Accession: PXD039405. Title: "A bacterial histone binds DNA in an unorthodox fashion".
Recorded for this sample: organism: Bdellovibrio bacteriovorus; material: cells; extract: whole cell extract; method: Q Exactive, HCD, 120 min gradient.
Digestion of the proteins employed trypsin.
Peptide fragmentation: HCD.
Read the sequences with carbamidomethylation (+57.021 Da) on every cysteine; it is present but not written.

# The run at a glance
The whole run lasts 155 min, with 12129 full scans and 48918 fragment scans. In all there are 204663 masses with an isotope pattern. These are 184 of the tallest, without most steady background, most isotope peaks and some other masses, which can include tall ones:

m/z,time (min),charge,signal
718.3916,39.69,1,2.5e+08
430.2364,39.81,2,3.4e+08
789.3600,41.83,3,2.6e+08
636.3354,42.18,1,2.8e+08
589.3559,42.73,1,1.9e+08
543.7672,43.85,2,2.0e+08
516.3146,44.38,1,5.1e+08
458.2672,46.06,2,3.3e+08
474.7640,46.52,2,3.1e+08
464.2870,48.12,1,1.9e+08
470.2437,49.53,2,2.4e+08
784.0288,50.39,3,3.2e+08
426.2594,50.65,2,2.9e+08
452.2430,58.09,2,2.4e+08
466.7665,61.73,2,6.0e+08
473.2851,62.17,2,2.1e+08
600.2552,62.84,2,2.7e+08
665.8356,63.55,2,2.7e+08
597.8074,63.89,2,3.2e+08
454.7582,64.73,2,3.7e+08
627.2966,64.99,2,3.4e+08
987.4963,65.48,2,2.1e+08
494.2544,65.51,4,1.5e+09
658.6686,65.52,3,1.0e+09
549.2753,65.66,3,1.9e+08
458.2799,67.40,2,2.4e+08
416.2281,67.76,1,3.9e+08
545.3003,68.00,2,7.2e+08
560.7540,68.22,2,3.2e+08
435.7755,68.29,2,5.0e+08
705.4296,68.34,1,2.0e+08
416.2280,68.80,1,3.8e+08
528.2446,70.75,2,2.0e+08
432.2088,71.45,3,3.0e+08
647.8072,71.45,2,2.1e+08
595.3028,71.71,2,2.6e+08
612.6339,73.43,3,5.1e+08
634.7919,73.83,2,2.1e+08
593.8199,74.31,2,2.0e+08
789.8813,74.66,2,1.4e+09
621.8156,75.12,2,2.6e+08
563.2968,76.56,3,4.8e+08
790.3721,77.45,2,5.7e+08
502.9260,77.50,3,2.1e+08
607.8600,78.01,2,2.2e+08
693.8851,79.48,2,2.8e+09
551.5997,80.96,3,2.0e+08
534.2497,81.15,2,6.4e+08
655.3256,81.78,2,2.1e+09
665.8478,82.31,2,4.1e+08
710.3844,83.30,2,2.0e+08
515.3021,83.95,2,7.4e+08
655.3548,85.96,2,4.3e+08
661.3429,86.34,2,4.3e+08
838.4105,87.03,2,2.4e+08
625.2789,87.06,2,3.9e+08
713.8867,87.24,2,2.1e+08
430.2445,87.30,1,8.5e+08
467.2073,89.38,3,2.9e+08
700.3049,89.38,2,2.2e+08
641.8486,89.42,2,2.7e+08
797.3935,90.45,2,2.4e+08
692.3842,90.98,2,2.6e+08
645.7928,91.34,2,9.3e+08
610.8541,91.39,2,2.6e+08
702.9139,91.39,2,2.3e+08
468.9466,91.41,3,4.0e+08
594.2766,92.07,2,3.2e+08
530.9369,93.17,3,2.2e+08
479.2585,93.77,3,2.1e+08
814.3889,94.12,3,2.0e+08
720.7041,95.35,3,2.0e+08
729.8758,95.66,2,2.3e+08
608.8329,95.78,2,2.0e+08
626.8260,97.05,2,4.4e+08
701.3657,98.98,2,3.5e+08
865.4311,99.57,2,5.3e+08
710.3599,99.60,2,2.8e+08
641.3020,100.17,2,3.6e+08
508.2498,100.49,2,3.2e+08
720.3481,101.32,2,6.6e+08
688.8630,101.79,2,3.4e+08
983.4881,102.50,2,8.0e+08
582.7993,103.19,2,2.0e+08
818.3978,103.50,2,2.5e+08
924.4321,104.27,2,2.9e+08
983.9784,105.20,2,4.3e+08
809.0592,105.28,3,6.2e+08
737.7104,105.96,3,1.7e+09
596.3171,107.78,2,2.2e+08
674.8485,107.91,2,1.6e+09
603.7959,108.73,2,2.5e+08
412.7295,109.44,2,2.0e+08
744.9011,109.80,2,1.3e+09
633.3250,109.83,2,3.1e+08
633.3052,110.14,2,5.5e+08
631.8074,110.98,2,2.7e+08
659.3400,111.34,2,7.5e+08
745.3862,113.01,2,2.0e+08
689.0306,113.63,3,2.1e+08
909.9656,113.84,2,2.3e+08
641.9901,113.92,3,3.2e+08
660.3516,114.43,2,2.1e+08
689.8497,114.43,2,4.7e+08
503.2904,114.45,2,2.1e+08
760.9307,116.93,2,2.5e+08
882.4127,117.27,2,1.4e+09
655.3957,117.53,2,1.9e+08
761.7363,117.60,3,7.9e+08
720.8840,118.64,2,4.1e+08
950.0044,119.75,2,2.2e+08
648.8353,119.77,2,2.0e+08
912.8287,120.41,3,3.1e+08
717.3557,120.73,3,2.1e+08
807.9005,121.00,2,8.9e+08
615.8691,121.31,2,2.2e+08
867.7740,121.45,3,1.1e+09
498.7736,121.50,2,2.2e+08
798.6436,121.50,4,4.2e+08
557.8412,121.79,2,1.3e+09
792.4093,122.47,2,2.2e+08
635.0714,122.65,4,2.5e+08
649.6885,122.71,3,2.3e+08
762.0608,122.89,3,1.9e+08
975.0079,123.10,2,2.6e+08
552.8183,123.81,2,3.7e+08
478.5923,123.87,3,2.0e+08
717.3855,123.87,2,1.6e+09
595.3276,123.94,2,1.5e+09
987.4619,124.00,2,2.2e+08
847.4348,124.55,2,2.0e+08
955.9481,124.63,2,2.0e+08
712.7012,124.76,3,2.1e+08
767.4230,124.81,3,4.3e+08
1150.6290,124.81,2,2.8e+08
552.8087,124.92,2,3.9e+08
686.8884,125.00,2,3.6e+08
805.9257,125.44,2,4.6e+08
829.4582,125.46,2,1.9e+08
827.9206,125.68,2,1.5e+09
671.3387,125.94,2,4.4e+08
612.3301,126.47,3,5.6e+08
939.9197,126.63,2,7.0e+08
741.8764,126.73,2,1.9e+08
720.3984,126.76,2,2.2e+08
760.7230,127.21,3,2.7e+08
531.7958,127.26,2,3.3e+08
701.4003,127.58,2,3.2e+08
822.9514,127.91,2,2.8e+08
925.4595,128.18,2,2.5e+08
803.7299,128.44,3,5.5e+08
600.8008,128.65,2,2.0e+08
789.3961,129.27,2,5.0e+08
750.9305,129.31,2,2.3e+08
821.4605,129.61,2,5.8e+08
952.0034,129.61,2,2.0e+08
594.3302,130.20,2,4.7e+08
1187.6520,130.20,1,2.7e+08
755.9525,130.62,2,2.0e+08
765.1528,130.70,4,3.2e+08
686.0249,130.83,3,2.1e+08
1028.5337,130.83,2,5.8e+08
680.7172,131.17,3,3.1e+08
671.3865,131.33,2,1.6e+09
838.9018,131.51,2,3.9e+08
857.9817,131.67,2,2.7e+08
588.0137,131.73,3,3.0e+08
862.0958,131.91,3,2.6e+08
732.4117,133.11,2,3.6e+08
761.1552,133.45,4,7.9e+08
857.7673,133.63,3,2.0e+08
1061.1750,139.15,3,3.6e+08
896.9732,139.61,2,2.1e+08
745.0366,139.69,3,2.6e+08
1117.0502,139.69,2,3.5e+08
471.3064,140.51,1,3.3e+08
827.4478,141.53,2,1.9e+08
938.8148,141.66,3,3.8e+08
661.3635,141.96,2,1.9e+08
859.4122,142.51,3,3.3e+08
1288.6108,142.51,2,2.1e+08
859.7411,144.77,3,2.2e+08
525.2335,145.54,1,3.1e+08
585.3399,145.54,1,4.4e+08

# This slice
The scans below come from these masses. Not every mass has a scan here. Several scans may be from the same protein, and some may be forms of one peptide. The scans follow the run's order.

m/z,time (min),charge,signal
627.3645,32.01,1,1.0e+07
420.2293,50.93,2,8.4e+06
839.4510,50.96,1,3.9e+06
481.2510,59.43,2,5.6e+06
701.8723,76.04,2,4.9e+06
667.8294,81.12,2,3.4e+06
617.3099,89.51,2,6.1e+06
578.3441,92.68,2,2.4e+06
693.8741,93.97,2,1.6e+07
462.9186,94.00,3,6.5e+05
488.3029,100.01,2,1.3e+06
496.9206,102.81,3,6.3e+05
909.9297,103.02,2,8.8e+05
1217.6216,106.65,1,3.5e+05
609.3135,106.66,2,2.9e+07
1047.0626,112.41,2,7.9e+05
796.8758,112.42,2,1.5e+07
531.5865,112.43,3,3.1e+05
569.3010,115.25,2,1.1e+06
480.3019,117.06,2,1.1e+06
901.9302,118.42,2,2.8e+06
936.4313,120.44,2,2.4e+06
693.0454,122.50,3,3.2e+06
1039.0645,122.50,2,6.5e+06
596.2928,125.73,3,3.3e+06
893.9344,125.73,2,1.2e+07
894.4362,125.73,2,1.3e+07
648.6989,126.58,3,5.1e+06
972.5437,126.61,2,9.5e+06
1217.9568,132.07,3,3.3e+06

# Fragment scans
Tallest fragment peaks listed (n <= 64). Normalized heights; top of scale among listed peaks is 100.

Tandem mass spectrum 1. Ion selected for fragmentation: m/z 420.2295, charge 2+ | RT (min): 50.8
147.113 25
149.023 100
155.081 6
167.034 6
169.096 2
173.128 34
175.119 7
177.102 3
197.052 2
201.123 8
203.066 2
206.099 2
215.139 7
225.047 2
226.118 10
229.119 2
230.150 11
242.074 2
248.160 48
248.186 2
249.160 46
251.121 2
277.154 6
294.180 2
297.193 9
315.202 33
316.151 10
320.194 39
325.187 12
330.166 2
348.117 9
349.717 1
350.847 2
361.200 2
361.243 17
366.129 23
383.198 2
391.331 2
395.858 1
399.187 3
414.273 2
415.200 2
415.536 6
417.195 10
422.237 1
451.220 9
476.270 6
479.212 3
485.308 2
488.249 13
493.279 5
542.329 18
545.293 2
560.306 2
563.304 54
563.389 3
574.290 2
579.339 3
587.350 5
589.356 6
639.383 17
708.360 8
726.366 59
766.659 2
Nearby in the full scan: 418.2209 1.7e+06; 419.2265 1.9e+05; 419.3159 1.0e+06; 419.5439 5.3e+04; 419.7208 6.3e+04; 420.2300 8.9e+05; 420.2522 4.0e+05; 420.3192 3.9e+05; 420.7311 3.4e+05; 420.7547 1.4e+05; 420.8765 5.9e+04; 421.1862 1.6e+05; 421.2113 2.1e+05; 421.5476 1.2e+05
Candidate: IYSDITK (99%)
Ions assigned:
mz,ion
147.11,y1+
248.16,y2+
361.24,y3+
476.27,y4+
563.30,y5+
726.37,y6+
277.15,b2+
479.21,b4+
230.15,y2-H2O+
545.29,y5-H2O+
708.36,y6-H2O+
574.29,b5-H2O+
249.16,a2+
451.22,a4+
316.15,int SDI
330.17,int DIT
348.12,int YSD-H2O
366.13,int YSD
417.20,int SDIT

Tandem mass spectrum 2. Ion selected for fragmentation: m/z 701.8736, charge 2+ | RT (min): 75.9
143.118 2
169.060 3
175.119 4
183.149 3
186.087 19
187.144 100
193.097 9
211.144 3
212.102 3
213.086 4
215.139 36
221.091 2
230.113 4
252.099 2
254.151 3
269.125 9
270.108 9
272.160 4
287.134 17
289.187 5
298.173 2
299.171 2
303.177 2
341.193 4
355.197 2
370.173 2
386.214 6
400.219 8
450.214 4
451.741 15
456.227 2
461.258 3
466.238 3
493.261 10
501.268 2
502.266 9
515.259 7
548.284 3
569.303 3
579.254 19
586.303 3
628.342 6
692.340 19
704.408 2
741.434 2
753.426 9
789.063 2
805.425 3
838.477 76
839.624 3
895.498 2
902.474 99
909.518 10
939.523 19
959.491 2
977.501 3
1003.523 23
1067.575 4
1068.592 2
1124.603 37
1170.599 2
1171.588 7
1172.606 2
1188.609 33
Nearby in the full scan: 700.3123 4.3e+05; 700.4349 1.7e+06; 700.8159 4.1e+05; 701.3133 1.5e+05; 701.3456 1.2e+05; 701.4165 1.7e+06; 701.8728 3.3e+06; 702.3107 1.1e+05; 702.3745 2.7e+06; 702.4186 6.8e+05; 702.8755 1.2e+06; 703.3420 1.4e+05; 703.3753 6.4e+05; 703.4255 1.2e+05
Candidate: TIGQTPLIEM(ox)QR (99%)
Ions assigned:
mz,ion
175.12,y1+
303.18,y2+
450.21,y3+
579.25,y4+
692.34,y5+
805.43,y6+
902.47,y7+
451.74,y7++
1003.52,y8+
502.27,y8++
1188.61,y10+
215.14,b2+
272.16,b3+
400.22,b4+
501.27,b5+
386.21,y3-CH4SO+
515.26,y4-CH4SO+
628.34,y5-CH4SO+
838.48,y7-CH4SO+
939.52,y8-CH4SO+
493.26,y8-H2O++
1124.60,y10-CH4SO+
1170.60,y10-H2O+
254.15,b3-H2O+
187.14,a2+
183.15,int PL-CO
186.09,int GQ
211.14,int PL
212.10,int QT-H2O
230.11,int QT
269.13,int GQT-H2O
287.13,int GQT
299.17,int IGQ

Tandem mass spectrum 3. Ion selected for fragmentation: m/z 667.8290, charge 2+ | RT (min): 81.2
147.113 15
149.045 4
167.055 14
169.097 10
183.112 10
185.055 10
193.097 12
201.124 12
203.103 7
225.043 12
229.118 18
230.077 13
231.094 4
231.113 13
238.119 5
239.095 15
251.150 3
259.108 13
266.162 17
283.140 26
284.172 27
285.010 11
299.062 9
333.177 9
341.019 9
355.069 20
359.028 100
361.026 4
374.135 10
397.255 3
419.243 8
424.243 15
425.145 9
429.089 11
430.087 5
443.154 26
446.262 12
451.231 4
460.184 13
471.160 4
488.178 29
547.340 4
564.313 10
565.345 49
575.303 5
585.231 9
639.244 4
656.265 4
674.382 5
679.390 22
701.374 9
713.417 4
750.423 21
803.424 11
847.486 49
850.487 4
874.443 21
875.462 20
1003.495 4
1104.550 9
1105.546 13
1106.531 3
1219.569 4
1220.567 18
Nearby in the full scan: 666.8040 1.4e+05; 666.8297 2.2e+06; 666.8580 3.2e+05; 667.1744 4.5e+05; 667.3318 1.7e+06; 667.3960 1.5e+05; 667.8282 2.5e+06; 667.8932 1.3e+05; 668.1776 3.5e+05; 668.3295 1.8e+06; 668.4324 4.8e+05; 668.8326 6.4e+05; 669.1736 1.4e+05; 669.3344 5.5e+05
Candidate: (pyro)-QFDNPANPAIHK (99%)
Ions assigned:
mz,ion
147.11,y1+
284.17,y2+
397.26,y3+
565.35,y5+
679.39,y6+
750.42,y7+
847.49,y8+
424.24,y8++
259.11,b2+
374.14,b3+
488.18,b4+
585.23,b5+
656.27,b6+
266.16,y2-H2O+
639.24,b6-NH3+
231.11,a2+
460.18,a4+
283.14,int NPA
419.24,int PAIH
451.23,int PANPA
564.31,int PANPAI

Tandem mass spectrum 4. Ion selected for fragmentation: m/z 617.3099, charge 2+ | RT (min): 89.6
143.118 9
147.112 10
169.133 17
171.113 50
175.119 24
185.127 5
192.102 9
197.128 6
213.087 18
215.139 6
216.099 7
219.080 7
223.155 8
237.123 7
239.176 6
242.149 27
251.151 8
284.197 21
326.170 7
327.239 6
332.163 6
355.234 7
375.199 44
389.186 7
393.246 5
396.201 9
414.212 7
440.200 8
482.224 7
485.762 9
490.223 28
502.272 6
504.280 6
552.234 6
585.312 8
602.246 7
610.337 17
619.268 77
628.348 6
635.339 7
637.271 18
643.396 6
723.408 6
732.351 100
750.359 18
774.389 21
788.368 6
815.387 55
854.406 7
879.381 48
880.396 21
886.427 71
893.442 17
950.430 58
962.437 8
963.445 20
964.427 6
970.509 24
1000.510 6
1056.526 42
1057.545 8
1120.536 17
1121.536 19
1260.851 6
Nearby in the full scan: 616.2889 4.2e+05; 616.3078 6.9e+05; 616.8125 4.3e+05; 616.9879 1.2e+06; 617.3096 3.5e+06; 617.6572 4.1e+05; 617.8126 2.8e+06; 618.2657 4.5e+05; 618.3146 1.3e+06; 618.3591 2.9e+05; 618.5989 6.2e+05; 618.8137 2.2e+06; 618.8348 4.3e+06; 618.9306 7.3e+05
Candidate: IGLAM(ox)IEDAER (99%)
Ions assigned:
mz,ion
175.12,y1+
375.20,y3+
490.22,y4+
619.27,y5+
732.35,y6+
879.38,y7+
440.20,y7++
950.43,y8+
1120.54,y10+
171.11,b2+
284.20,b3+
355.23,b4+
502.27,b5+
602.25,y5-NH3+
815.39,y7-CH4SO+
886.43,y8-CH4SO+
1056.53,y10-CH4SO+
143.12,a2+
327.24,a4+
585.31,precursor-CH4SO++
185.13,int LA
219.08,int AM(ox)
242.15,int GLA
332.16,int LAM(ox)
389.19,int GLAM(ox)
1121.54,y10+ M+1

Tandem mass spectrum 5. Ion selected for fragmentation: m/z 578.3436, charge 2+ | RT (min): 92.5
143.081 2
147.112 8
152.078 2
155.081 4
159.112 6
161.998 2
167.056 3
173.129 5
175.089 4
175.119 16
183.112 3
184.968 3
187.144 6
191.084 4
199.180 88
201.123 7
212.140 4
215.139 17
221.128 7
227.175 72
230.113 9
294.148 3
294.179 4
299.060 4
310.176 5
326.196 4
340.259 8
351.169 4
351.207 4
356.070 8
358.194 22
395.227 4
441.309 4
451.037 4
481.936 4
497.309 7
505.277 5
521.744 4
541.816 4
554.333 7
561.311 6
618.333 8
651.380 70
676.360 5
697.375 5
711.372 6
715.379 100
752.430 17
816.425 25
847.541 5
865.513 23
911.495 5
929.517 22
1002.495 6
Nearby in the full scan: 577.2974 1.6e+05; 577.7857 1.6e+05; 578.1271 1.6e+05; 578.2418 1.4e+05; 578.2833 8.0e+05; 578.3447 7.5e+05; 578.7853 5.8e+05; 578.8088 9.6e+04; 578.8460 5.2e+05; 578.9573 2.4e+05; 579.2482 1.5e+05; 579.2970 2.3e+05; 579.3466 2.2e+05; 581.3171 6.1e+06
Candidate: IILTPGPLGM(ox)K (99%)
Ions assigned:
mz,ion
147.11,y1+
294.15,y2+
351.17,y3+
561.31,y5+
618.33,y6+
715.38,y7+
358.19,y7++
816.43,y8+
929.52,y9+
227.18,b2+
340.26,b3+
441.31,b4+
497.31,y5-CH4SO+
554.33,y6-CH4SO+
651.38,y7-CH4SO+
326.20,y7-CH4SO++
752.43,y8-CH4SO+
865.51,y9-CH4SO+
911.50,y9-H2O+
199.18,a2+
155.08,int PG
187.14,int LT-CO
215.14,int LT

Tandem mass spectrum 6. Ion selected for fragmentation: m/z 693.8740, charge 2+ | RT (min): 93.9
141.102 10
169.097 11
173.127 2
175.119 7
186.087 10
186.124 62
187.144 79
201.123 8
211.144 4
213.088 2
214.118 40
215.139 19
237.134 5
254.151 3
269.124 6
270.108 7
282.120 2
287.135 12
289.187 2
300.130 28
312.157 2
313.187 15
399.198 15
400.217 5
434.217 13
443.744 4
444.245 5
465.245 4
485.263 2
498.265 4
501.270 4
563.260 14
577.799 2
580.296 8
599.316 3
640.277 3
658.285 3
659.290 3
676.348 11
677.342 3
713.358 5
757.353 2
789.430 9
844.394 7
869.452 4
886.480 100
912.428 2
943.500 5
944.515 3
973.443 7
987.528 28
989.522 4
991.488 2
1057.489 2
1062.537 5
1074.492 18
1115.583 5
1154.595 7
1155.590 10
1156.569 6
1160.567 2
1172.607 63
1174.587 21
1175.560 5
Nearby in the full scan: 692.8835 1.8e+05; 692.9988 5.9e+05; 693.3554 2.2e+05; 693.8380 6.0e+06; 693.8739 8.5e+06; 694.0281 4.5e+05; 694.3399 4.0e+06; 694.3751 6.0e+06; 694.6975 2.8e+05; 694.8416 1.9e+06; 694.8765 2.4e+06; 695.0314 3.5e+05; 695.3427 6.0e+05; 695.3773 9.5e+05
Relative to scan 2, the neutral mass is about 16.00 Da lighter. The peaks in common include scan 2's b2+, b4+, b5+ and y1+. Shifted by that mass: scan 2's y3+ to 434.22, y4+ to 563.26, y5+ to 676.35, y6+ to 789.43, y7+ to 886.48.
Candidate: TIGQTPLIEMQR (99%)
Ions assigned:
mz,ion
175.12,y1+
434.22,y3+
563.26,y4+
676.35,y5+
789.43,y6+
886.48,y7+
443.74,y7++
987.53,y8+
1115.58,y9+
1172.61,y10+
215.14,b2+
400.22,b4+
501.27,b5+
869.45,y7-NH3+
485.26,y8-H2O++
1154.60,y10-H2O+
1155.59,y10-NH3+
577.80,y10-H2O++
254.15,b3-H2O+
187.14,a2+
186.09,int GQ
211.14,int PL
269.12,int GQT-H2O
287.14,int GQT
444.25,y7++ M+1
Likely interfering peptide: NVVTEMNTVVHGS, charge 2, m/z 693.84; its peaks: b2+ 214.12, y3+ 300.13, b3+ 313.19, y4+ 399.20, y5+ 498.27, y6+ 599.32, y7+ 713.36, y8+ 844.39, y9+ 973.44, y10+ 1074.49

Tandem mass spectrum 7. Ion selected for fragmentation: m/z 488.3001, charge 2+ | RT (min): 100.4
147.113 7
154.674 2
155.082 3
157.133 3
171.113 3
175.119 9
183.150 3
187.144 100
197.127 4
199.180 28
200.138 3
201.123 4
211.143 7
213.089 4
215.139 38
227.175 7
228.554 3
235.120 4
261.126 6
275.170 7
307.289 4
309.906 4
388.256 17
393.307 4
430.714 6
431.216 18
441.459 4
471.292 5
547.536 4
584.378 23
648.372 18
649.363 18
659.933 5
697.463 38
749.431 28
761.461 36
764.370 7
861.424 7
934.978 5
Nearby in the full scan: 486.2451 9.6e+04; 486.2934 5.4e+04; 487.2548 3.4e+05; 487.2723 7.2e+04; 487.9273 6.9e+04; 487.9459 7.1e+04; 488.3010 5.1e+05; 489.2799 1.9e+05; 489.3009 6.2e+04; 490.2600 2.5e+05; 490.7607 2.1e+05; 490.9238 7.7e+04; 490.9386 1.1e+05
Candidate: TLLLM(ox)LGAK (98%)
Ions assigned:
mz,ion
147.11,y1+
275.17,y3+
388.26,y4+
648.37,y6+
761.46,y7+
215.14,b2+
200.14,y2-H2O+
201.12,y2-NH3+
471.29,y5-CH4SO+
584.38,y6-CH4SO+
697.46,y7-CH4SO+
197.13,b2-H2O+
187.14,a2+
171.11,int LG
199.18,int LL-CO
227.18,int LL
261.13,int LM(ox)

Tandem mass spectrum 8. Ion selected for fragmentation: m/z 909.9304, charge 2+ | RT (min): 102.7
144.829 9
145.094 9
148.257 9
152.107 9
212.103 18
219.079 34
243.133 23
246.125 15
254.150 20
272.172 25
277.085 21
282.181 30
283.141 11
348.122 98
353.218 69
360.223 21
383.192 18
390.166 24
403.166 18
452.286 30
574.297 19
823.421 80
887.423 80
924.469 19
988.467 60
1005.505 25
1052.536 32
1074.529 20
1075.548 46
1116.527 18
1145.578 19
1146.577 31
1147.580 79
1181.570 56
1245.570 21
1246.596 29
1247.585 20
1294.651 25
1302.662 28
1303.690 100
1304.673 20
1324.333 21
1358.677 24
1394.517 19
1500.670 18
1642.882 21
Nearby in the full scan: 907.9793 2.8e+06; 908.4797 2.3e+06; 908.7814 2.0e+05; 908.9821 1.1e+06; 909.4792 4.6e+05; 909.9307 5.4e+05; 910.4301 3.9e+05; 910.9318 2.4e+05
Candidate: AM(ox)ELLEQTPNAWM(ox)PR (99%)
Ions assigned:
mz,ion
272.17,y2+
887.42,y7+
988.47,y8+
1116.53,y9+
1245.57,y10+
1358.68,y11+
219.08,b2+
348.12,b3+
574.30,b5+
823.42,y7-CH4SO+
924.47,y8-CH4SO+
1181.57,y10-CH4SO+
1294.65,y11-CH4SO+
283.14,int PNA

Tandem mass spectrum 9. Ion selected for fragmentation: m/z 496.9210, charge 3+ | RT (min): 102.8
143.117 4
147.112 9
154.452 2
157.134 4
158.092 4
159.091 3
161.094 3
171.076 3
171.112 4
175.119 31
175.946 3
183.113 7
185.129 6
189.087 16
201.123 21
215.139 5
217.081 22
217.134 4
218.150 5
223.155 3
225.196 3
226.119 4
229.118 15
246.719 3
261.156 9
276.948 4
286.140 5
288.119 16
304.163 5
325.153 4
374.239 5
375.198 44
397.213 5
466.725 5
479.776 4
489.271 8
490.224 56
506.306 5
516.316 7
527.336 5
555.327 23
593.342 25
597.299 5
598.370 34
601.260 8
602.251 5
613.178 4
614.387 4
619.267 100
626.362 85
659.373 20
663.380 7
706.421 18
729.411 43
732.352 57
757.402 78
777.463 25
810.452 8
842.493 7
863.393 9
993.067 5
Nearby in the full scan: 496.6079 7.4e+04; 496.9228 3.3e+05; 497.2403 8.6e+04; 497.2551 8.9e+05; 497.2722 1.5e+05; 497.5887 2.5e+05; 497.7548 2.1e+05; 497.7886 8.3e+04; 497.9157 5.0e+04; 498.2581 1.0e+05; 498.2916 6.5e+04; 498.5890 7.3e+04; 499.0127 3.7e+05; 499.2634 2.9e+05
Compared with scan 4, this peptide measures about 255.14 Da heavier. Shared peaks include scan 4's y1+, y3+, y4+, y5+ and y6+. Moved by the same mass: that scan's b5+ to 757.40 (b7+ here).
Candidate: DRIGLAMIEDAER (99%)
Ions assigned:
mz,ion
175.12,y1+
304.16,y2+
375.20,y3+
490.22,y4+
619.27,y5+
732.35,y6+
863.39,y7+
555.33,b5+
626.36,b6+
757.40,b7+
158.09,y1-NH3+
601.26,y5-H2O+
598.37,a6+
729.41,a7+
143.12,int IG-CO
157.13,int LA-CO
171.11,int IG
185.13,int LA

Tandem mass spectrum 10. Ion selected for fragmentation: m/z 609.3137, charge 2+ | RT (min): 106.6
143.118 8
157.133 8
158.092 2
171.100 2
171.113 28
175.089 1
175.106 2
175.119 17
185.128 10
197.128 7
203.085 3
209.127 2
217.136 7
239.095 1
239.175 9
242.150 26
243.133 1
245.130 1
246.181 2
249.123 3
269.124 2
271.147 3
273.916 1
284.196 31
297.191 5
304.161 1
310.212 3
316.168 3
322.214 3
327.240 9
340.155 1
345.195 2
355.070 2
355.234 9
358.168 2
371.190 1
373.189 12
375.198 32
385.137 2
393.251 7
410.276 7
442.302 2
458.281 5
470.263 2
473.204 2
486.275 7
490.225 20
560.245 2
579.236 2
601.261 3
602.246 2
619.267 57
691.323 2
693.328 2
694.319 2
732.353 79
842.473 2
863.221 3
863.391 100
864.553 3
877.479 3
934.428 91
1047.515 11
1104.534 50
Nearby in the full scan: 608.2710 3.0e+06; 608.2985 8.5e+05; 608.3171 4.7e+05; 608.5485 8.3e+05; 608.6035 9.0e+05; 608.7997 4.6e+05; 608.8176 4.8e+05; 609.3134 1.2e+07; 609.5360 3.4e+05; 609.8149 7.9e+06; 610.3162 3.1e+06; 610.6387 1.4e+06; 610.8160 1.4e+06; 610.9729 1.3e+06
Compared with scan 4, the neutral mass is about 15.99 Da lighter. Shared peaks include that scan's b2+, b3+, b4+, y1+, y3+, y4+, y5+ and y6+. Shifted by that mass: that scan's b5+ to 486.28, y7+ to 863.39, y8+ to 934.43, y10+ to 1104.53.
Candidate: IGLAMIEDAER (99%)
Ions assigned:
mz,ion
175.12,y1+
304.16,y2+
375.20,y3+
490.23,y4+
619.27,y5+
732.35,y6+
863.39,y7+
934.43,y8+
1047.52,y9+
1104.53,y10+
171.11,b2+
284.20,b3+
355.23,b4+
486.28,b5+
158.09,y1-NH3+
358.17,y3-NH3+
601.26,y5-H2O+
602.25,y5-NH3+
143.12,a2+
327.24,a4+
458.28,a5+
157.13,int LA-CO
175.09,int AM-CO
185.13,int LA
203.09,int AM
217.14,int MI-CO
242.15,int GLA
243.13,int IE
245.13,int MI
316.17,int LAM
373.19,int GLAM

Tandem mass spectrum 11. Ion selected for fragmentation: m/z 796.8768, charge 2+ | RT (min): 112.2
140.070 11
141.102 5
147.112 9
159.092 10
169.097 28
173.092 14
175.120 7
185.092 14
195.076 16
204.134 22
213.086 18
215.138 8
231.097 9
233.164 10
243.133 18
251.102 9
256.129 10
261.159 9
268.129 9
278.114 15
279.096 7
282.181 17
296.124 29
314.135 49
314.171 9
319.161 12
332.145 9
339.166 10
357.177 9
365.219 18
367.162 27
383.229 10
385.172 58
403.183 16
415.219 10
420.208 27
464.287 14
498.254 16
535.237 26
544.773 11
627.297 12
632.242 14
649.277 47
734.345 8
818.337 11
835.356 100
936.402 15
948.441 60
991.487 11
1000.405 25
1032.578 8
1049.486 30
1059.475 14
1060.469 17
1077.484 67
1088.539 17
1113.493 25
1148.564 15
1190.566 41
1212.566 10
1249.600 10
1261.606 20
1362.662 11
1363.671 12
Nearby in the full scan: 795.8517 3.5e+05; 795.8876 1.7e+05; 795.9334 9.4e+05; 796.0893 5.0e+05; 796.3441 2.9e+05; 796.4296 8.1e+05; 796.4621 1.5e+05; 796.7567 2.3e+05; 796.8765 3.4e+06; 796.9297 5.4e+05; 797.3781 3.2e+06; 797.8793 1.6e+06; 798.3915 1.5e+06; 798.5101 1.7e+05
Candidate: ETTALEIWNDTDGK (99%)
Ions assigned:
mz,ion
147.11,y1+
204.13,y2+
319.16,y3+
420.21,y4+
535.24,y5+
649.28,y6+
835.36,y7+
948.44,y8+
1077.48,y9+
1190.57,y10+
1261.61,y11+
1362.66,y12+
231.10,b2+
332.15,b3+
403.18,b4+
818.34,y7-NH3+
1059.48,y9-H2O+
213.09,b2-H2O+
314.14,b3-H2O+
385.17,b4-H2O+
498.25,b5-H2O+
627.30,b6-H2O+
173.09,int TA
215.14,int LE-CO
243.13,int LE
314.17,int ALE
415.22,int TALE
159.09,imm(W)
1060.47,y9-H2O+ M+1
1363.67,y12+ M+1

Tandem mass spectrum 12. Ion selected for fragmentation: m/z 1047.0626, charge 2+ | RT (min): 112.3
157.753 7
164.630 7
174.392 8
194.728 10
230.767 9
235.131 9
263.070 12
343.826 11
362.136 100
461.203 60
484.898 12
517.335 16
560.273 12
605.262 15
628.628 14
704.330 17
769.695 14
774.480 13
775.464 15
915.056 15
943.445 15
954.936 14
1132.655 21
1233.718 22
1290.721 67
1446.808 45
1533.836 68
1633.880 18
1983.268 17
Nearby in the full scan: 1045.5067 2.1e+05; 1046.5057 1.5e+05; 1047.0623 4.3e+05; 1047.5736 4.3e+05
Candidate: VDM(ox)VVSGVGTSGTITGVGTVLK (90%)
Ions assigned:
mz,ion
517.34,y5+
774.48,y8+
1132.66,y12+
1233.72,y13+
1290.72,y14+
1446.81,y16+
1533.84,y17+
362.14,b3+
461.20,b4+
560.27,b5+
704.33,b7+
943.45,b10-H2O+
263.07,int DM(ox)

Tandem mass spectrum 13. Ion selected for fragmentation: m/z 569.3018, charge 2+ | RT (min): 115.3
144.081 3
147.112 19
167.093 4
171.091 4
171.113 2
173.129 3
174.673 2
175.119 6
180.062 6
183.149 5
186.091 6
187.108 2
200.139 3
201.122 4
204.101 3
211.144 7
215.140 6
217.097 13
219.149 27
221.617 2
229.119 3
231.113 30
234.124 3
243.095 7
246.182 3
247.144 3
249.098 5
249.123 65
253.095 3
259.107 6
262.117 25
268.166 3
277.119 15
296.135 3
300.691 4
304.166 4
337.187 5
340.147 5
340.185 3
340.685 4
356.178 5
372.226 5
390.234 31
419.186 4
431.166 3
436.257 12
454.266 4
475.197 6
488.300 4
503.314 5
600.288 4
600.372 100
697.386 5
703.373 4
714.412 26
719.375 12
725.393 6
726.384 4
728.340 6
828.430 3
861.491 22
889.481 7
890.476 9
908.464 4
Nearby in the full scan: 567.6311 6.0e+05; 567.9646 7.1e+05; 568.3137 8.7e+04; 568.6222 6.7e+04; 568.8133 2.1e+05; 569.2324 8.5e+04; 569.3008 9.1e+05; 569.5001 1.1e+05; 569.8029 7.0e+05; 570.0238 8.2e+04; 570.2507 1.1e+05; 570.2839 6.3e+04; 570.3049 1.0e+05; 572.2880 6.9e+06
Candidate: EFFNPLGSVK (99%)
Ions assigned:
mz,ion
147.11,y1+
246.18,y2+
390.23,y4+
503.31,y5+
600.37,y6+
300.69,y6++
714.41,y7+
861.49,y8+
277.12,b2+
372.23,y4-H2O+
697.39,y7-NH3+
259.11,b2-H2O+
249.12,a2+
171.11,int LG
183.15,int PL-CO
187.11,int SV
211.14,int PL
234.12,int FN-CO
262.12,int FN
268.17,int PLG
454.27,int PLGSV

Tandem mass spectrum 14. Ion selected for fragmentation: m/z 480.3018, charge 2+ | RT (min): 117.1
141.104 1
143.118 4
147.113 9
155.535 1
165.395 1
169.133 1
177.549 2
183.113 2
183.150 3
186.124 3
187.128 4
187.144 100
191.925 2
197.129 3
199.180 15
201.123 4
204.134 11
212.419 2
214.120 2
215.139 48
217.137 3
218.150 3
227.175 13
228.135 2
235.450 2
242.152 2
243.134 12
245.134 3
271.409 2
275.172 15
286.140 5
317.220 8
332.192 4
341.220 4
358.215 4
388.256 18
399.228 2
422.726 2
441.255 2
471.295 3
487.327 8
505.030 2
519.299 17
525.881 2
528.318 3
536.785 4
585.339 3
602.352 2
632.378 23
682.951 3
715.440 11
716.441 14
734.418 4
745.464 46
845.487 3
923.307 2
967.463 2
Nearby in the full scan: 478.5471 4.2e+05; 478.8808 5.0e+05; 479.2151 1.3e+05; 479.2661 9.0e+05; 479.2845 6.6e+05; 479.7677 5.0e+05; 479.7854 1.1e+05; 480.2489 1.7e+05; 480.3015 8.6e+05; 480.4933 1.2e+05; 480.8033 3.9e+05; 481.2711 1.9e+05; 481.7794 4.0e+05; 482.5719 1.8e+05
Compared with scan 7, the neutral mass is about 16.00 Da lighter. Recurring here: scan 7's b2+, y1+, y3+ and y4+. Moved by the same mass: that scan's y6+ to 632.38, y7+ to 745.46.
Candidate: TLLLMLGAK (99%)
Ions assigned:
mz,ion
147.11,y1+
218.15,y2+
275.17,y3+
388.26,y4+
519.30,y5+
632.38,y6+
745.46,y7+
215.14,b2+
201.12,y2-NH3+
197.13,b2-H2O+
187.14,a2+
471.30,precursor-H2O++
199.18,int LL-CO
217.14,int LM-CO
227.18,int LL
242.15,int LGA
245.13,int LM
358.22,int LLM

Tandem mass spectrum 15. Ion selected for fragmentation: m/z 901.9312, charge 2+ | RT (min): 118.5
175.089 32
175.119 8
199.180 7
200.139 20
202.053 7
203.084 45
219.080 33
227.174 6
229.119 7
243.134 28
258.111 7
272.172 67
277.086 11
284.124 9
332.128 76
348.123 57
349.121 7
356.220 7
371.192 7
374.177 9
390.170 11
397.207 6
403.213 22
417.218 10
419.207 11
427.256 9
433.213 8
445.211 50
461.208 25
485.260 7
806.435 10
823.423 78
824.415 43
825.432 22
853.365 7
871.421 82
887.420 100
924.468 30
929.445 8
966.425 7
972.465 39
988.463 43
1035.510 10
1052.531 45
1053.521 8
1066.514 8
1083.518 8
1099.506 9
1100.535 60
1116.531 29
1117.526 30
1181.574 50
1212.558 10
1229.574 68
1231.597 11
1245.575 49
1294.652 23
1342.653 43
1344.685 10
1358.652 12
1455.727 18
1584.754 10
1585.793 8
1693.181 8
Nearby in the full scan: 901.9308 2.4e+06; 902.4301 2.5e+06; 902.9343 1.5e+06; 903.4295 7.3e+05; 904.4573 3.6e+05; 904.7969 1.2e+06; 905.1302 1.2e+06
Compared with scan 8, this peptide measures about 16.00 Da lighter. The peaks in common include scan 8's b2+, b3+ and y2+. Moved by the same mass: scan 8's y7+ to 871.42, y8+ to 972.47, y9+ to 1100.54, y10+ to 1229.57, y11+ to 1342.65.
Candidate: AM(ox)ELLEQTPNAWMPR (99%)
Ions assigned:
mz,ion
175.12,y1+
272.17,y2+
403.21,y3+
871.42,y7+
972.47,y8+
1100.54,y9+
1229.57,y10+
1342.65,y11+
1455.73,y12+
1584.75,y13+
219.08,b2+
348.12,b3+
461.21,b4+
1083.52,y9-NH3+
1212.56,y10-NH3+
284.12,b3-CH4SO+
397.21,b4-CH4SO+
433.21,a4+
356.22,int ELL
371.19,int LEQ
390.17,int M(ox)EL
485.26,int ELLE

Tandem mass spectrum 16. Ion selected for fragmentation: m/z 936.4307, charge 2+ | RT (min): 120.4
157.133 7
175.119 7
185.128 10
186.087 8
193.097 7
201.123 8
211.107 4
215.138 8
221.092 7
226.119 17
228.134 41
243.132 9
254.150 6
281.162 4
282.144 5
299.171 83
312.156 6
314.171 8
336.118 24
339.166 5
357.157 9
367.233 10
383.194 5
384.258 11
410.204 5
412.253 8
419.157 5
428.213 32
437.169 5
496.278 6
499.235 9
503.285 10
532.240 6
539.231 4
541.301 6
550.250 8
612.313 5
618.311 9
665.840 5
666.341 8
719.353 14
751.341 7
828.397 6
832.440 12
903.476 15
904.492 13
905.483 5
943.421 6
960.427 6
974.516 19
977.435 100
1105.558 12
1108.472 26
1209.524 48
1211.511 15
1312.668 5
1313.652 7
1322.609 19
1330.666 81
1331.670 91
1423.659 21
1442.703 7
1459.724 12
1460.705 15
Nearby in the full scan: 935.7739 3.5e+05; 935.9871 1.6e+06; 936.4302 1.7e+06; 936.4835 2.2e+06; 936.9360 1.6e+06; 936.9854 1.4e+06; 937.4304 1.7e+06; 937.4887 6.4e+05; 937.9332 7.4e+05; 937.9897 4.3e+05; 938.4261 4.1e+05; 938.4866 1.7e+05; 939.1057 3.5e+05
Candidate: GYDITLTMPETMSQER (99%)
Ions assigned:
mz,ion
175.12,y1+
751.34,y6+
977.44,y8+
1108.47,y9+
1209.52,y10+
1322.61,y11+
1423.66,y12+
221.09,b2+
336.12,b3+
550.25,b5+
532.24,b5-H2O+
193.10,a2+
Likely interfering peptide: INALEPQMAALTDDQLK, charge 2, m/z 935.98; its peaks: b2+ 228.13, b3+ 299.17, b4+ 412.25, y4+ 503.29, b5+ 541.30, y5+ 618.31, y6+ 719.35, y7+ 832.44, y8+ 903.48, y9+ 974.52, y10+ 1105.56, y12+ 1330.67

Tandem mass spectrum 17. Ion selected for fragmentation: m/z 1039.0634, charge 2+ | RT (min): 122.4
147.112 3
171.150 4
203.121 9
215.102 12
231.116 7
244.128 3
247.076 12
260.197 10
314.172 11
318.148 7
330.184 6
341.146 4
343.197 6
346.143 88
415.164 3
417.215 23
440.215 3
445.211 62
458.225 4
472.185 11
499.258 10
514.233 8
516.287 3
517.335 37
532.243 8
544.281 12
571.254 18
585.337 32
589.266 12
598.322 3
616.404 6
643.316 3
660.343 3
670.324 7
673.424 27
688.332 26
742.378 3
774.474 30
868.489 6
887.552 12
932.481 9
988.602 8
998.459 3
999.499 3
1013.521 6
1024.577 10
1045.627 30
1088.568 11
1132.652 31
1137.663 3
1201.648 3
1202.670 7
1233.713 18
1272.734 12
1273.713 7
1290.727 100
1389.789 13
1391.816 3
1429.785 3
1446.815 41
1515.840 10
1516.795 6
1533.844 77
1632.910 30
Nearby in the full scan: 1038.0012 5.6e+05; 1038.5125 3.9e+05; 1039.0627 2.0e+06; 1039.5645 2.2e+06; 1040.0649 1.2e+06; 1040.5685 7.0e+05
Relative to scan 12, this peptide measures about 16.00 Da lighter. Shared peaks include scan 12's y5+, y8+, y12+, y13+, y14+, y16+ and y17+. Moved by the same mass: that scan's b3+ to 346.14, b4+ to 445.21, b5+ to 544.28, b7+ to 688.33.
Candidate: VDMVVSGVGTSGTITGVGTVLK (99%)
Ions assigned:
mz,ion
147.11,y1+
260.20,y2+
517.34,y5+
616.40,y6+
673.42,y7+
774.47,y8+
887.55,y9+
988.60,y10+
1045.63,y11+
1132.65,y12+
1233.71,y13+
1290.73,y14+
1389.79,y15+
1446.82,y16+
1533.84,y17+
1632.91,y18+
215.10,b2+
346.14,b3+
445.21,b4+
544.28,b5+
688.33,b7+
1273.71,y14-NH3+
1429.79,y16-NH3+
1515.84,y17-H2O+
670.32,b7-H2O+
318.15,a3+
417.22,a4+
516.29,a5+
203.12,int MV-CO
231.12,int MV
244.13,int VSG
247.08,int DM
330.18,int MVV
343.20,int VVSG

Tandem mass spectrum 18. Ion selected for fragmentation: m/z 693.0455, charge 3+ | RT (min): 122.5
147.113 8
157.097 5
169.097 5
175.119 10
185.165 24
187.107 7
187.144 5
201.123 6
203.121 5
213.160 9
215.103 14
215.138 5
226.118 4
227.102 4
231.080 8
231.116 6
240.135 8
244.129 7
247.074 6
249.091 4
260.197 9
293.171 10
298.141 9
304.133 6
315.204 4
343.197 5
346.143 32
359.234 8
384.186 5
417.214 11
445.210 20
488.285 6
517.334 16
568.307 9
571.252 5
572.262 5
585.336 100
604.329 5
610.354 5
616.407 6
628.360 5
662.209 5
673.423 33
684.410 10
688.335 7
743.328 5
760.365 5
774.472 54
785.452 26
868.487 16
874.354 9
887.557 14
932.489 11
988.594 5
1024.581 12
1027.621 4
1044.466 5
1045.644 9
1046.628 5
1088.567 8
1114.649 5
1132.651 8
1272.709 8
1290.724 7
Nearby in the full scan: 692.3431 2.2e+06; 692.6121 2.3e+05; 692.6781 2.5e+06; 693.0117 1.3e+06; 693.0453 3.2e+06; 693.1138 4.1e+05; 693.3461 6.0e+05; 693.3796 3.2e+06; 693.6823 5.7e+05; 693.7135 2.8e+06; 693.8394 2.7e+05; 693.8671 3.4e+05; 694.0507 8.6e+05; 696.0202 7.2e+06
The same neutral mass as scan 17, in a different charge state and at about the same time. Recurring here: scan 17's y5+, y6+, y7+, y8+, y9+, y10+, y12+ and y14+.
Candidate: VDMVVSGVGTSGTITGVGTVLK (99%)
Ions assigned:
mz,ion
147.11,y1+
260.20,y2+
517.33,y5+
616.41,y6+
673.42,y7+
774.47,y8+
887.56,y9+
988.59,y10+
1132.65,y12+
1290.72,y14+
215.10,b2+
346.14,b3+
445.21,b4+
688.34,b7+
1027.62,y11-H2O+
1114.65,y12-H2O+
1272.71,y14-H2O+
187.11,a2+
417.21,a4+
226.12,int VSG-H2O
244.13,int VSG
343.20,int VVSG
Likely interfering peptide: VIDDEGNMLGVM(ox)TVPEALR, charge 3, m/z 692.34; its peaks: y1+ 175.12, b2+ 213.16, y4+ 488.29, y5+ 585.34, y7+ 785.45, y8+ 932.49, b10+ 1044.47

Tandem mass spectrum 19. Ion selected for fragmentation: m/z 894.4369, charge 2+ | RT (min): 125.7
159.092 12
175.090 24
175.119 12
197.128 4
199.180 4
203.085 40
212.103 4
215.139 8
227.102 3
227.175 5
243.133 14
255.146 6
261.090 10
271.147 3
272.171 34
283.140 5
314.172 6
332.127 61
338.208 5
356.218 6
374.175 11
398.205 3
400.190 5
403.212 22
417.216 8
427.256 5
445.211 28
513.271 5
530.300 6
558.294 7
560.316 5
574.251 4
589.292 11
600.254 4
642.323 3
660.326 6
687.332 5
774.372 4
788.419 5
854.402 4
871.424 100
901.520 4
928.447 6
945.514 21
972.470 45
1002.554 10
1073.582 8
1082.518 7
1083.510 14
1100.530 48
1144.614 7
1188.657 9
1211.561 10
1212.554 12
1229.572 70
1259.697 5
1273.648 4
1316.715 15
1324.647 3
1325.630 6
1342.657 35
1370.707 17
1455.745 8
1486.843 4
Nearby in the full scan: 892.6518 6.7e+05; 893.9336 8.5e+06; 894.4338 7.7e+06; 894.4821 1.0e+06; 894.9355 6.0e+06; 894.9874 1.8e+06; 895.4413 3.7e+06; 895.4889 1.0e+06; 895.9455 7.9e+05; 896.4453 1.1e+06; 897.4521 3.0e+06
Candidate: AMELLEQTPNAWMPR with an M+1 precursor (99%)
Ions assigned:
mz,ion
175.12,y1+
272.17,y2+
403.21,y3+
589.29,y4+
660.33,y5+
774.37,y6+
871.42,y7+
972.47,y8+
1100.53,y9+
1229.57,y10+
1342.66,y11+
1455.75,y12+
203.09,b2+
332.13,b3+
445.21,b4+
558.29,b5+
687.33,b6+
255.15,y2-NH3+
854.40,y7-NH3+
1082.52,y9-H2O+
1083.51,y9-NH3+
1211.56,y10-H2O+
1212.55,y10-NH3+
1324.65,y11-H2O+
1325.63,y11-NH3+
175.09,a2+
417.22,a4+
530.30,a5+
199.18,int LL-CO
212.10,int PN
215.14,int EL-CO
227.18,int LL
243.13,int EL
261.09,int ME
283.14,int PNA
338.21,int ELL-H2O
356.22,int ELL
374.18,int MEL
159.09,imm(W)

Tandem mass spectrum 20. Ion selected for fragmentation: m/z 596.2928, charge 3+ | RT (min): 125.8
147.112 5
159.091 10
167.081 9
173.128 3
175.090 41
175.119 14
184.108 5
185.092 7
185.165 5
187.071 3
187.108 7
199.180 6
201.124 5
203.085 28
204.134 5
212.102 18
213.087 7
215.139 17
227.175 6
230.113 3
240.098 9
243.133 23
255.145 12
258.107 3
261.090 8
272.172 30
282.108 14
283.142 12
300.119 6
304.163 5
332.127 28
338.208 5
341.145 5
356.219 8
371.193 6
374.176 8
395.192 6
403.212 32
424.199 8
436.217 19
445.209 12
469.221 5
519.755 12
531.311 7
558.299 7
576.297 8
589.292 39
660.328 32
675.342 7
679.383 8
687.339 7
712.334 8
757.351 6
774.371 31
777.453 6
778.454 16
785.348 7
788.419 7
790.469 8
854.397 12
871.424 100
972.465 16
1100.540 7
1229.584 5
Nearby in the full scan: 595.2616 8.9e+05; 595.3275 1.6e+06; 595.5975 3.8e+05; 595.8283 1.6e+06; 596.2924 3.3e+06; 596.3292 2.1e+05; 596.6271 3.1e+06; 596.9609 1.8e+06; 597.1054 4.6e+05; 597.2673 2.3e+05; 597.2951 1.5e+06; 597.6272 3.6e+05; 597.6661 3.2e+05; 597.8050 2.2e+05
Against scan 15, the neutral mass is about 15.99 Da lighter. The peaks in common include scan 15's y1+, y2+, y3+, y7+, y8+, y9+ and y10+. Moved by the same mass: scan 15's b2+ to 203.09, b3+ to 332.13, b4+ to 445.21.
Candidate: AMELLEQTPNAWMPR (99%)
Ions assigned:
mz,ion
175.12,y1+
272.17,y2+
403.21,y3+
589.29,y4+
660.33,y5+
774.37,y6+
871.42,y7+
436.22,y7++
972.47,y8+
1100.54,y9+
1229.58,y10+
203.09,b2+
332.13,b3+
445.21,b4+
558.30,b5+
687.34,b6+
255.15,y2-NH3+
757.35,y6-NH3+
854.40,y7-NH3+
175.09,a2+
184.11,int PN-CO
199.18,int LL-CO
212.10,int PN
215.14,int EL-CO
227.18,int LL
230.11,int QT
240.10,int EQ-H2O
243.13,int EL
258.11,int EQ
261.09,int ME
283.14,int PNA
338.21,int ELL-H2O
356.22,int ELL
371.19,int LEQ
374.18,int MEL
469.22,int PNAW
159.09,imm(W)

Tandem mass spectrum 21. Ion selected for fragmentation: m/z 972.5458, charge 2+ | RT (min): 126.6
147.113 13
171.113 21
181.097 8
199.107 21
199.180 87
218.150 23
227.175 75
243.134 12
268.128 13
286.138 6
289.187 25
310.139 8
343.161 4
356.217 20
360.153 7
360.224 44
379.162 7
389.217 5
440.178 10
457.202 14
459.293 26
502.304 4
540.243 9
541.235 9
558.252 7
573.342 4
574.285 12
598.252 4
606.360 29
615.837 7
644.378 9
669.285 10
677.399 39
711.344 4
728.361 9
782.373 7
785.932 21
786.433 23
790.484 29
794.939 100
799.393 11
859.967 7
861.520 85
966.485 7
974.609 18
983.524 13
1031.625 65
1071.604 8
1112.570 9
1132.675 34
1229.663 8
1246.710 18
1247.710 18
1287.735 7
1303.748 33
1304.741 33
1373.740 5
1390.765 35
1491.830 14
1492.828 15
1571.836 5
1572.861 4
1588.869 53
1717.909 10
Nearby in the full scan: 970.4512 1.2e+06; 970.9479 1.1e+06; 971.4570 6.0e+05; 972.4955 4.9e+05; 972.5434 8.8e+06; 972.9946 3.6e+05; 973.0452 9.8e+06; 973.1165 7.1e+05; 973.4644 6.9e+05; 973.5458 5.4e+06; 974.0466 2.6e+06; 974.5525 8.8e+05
Candidate: IIEPTSGNTGIALAFVAAAK (70%); ILEPTSGNTGIALAFVAAAK (25%)
Ions assigned (first sequence):
mz,ion
147.11,y1+
218.15,y2+
289.19,y3+
360.22,y4+
459.29,y5+
606.36,y6+
677.40,y7+
790.48,y8+
861.52,y9+
974.61,y10+
1031.63,y11+
1132.68,y12+
1246.71,y13+
1303.75,y14+
1390.77,y15+
1491.83,y16+
1588.87,y17+
794.94,y17++
1717.91,y18+
227.18,b2+
356.22,b3+
1373.74,y15-NH3+
1571.84,y17-NH3+
785.93,y17-H2O++
786.43,y17-NH3++
199.18,a2+
171.11,int GI
181.10,int PT-H2O
199.11,int PT
243.13,int IE
268.13,int PTS-H2O
286.14,int PTS
343.16,int PTSG
360.15,int TSGN
389.22,int AFVA
457.20,int PTSGN
558.25,int PTSGNT
1247.71,y13+ M+1
1304.74,y14+ M+1
1492.83,y16+ M+1

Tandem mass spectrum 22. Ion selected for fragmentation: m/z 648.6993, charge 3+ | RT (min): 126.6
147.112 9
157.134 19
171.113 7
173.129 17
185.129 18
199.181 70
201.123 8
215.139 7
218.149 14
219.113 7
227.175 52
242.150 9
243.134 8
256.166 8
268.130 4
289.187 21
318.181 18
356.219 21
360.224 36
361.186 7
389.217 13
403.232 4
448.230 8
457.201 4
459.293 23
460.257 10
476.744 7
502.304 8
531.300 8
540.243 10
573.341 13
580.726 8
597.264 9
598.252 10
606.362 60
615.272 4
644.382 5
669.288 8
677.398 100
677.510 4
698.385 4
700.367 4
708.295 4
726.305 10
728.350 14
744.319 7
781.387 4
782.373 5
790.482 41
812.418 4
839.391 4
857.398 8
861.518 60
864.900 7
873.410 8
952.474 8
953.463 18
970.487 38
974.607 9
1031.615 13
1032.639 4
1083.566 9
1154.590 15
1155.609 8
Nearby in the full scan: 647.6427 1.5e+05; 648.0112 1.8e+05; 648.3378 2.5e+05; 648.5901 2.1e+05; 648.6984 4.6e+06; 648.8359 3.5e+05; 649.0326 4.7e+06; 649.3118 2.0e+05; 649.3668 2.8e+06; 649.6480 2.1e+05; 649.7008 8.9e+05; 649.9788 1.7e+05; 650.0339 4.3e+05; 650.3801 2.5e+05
Candidate: IIEPTSGNTGIALAFVAAAK (70%); ILEPTSGNTGIALAFVAAAK (25%)
Ions assigned (first sequence):
mz,ion
147.11,y1+
218.15,y2+
289.19,y3+
360.22,y4+
459.29,y5+
606.36,y6+
677.40,y7+
790.48,y8+
861.52,y9+
974.61,y10+
1031.62,y11+
227.18,b2+
356.22,b3+
812.42,b8+
970.49,b10+
1083.57,b11+
201.12,y2-NH3+
952.47,b10-H2O+
953.46,b10-NH3+
199.18,a2+
157.13,int IA-CO
171.11,int GI
185.13,int IA
215.14,int IE-CO
219.11,int AF
242.15,int GIA
243.13,int IE
256.17,int ALA
318.18,int AFV
389.22,int AFVA
403.23,int ALAF
457.20,int PTSGN

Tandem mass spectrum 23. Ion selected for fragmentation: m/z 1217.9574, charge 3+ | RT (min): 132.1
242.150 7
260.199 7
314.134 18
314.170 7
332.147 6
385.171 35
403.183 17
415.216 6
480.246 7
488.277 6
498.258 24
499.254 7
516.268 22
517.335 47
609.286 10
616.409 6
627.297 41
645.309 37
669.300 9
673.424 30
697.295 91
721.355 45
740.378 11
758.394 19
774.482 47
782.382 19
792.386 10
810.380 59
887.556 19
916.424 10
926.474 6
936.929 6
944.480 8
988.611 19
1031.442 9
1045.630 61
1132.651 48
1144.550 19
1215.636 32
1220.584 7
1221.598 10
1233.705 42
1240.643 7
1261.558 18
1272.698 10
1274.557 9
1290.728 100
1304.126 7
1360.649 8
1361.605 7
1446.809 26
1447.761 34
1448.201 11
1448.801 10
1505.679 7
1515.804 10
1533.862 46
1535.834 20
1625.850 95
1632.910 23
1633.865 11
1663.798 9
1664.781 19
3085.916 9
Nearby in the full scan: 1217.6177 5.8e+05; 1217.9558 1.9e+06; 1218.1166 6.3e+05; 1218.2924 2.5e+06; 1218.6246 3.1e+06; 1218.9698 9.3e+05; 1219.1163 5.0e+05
Candidate: ETTALEIWNDTDGKVDMVVSGVGTSGTITGVGTVLK with an M+1 precursor (98%)
Ions assigned:
mz,ion
260.20,y2+
517.34,y5+
616.41,y6+
673.42,y7+
774.48,y8+
887.56,y9+
988.61,y10+
1045.63,y11+
1132.65,y12+
1233.71,y13+
1290.73,y14+
1446.81,y16+
1533.86,y17+
1632.91,y18+
332.15,b3+
403.18,b4+
516.27,b5+
645.31,b6+
758.39,b7+
944.48,b8+
1272.70,y14-H2O+
314.13,b3-H2O+
385.17,b4-H2O+
498.26,b5-H2O+
627.30,b6-H2O+
740.38,b7-H2O+
926.47,b8-H2O+
314.17,int ALE

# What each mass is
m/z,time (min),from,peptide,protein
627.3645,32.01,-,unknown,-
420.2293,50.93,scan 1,IYSDITK,cysteine synthase (Q6MMC6)
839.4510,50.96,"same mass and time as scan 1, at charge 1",IYSDITK,cysteine synthase (Q6MMC6)
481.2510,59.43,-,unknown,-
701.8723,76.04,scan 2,TIGQTPLIEM(ox)QR,cysteine synthase (Q6MMC6)
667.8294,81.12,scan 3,(pyro)-QFDNPANPAIHK,cysteine synthase (Q6MMC6)
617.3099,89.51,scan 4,IGLAM(ox)IEDAER,cysteine synthase (Q6MMC6)
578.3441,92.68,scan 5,IILTPGPLGM(ox)K,cysteine synthase (Q6MMC6)
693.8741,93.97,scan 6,TIGQTPLIEMQR,cysteine synthase (Q6MMC6)
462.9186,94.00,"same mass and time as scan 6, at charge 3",TIGQTPLIEMQR,cysteine synthase (Q6MMC6)
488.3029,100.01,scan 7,TLLLM(ox)LGAK,cysteine synthase (Q6MMC6)
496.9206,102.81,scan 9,DRIGLAMIEDAER,cysteine synthase (Q6MMC6)
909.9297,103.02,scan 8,AM(ox)ELLEQTPNAWM(ox)PR,cysteine synthase (Q6MMC6)
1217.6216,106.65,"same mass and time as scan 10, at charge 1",IGLAMIEDAER,cysteine synthase (Q6MMC6)
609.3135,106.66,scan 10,IGLAMIEDAER,cysteine synthase (Q6MMC6)
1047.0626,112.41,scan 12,VDM(ox)VVSGVGTSGTITGVGTVLK,cysteine synthase (Q6MMC6)
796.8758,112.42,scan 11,ETTALEIWNDTDGK,cysteine synthase (Q6MMC6)
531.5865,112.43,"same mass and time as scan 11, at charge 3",ETTALEIWNDTDGK,cysteine synthase (Q6MMC6)
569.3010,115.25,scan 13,EFFNPLGSVK,cysteine synthase (Q6MMC6)
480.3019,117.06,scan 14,TLLLMLGAK,cysteine synthase (Q6MMC6)
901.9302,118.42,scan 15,AM(ox)ELLEQTPNAWMPR,cysteine synthase (Q6MMC6)
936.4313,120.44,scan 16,GYDITLTMPETMSQER,cysteine synthase (Q6MMC6)
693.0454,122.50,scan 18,VDMVVSGVGTSGTITGVGTVLK,cysteine synthase (Q6MMC6)
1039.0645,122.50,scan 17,VDMVVSGVGTSGTITGVGTVLK,cysteine synthase (Q6MMC6)
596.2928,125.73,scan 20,AMELLEQTPNAWMPR,cysteine synthase (Q6MMC6)
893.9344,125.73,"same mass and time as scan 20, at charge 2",AMELLEQTPNAWMPR,cysteine synthase (Q6MMC6)
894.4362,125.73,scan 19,AMELLEQTPNAWMPR with an M+1 precursor,cysteine synthase (Q6MMC6)
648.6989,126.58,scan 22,IIEPTSGNTGIALAFVAAAK (I or L uncertain),cysteine synthase (Q6MMC6)
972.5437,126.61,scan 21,IIEPTSGNTGIALAFVAAAK (I or L uncertain),cysteine synthase (Q6MMC6)
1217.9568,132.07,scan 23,ETTALEIWNDTDGKVDMVVSGVGTSGTITGVGTVLK with an M+1 precursor,cysteine synthase (Q6MMC6)

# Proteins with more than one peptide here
- Scans 1, 2, 3, 4, 5, 6, 7, 8, 9, 10, 11, 12, 13, 14, 15, 16, 17, 18, 19, 20, 21, 22 and 23: 14 peptides of cysteine synthase (Bd1710, Q6MMC6). These scans cover residues 3-21, 35-57, 67-102, 104-123 and 129-191 of its 329 residues.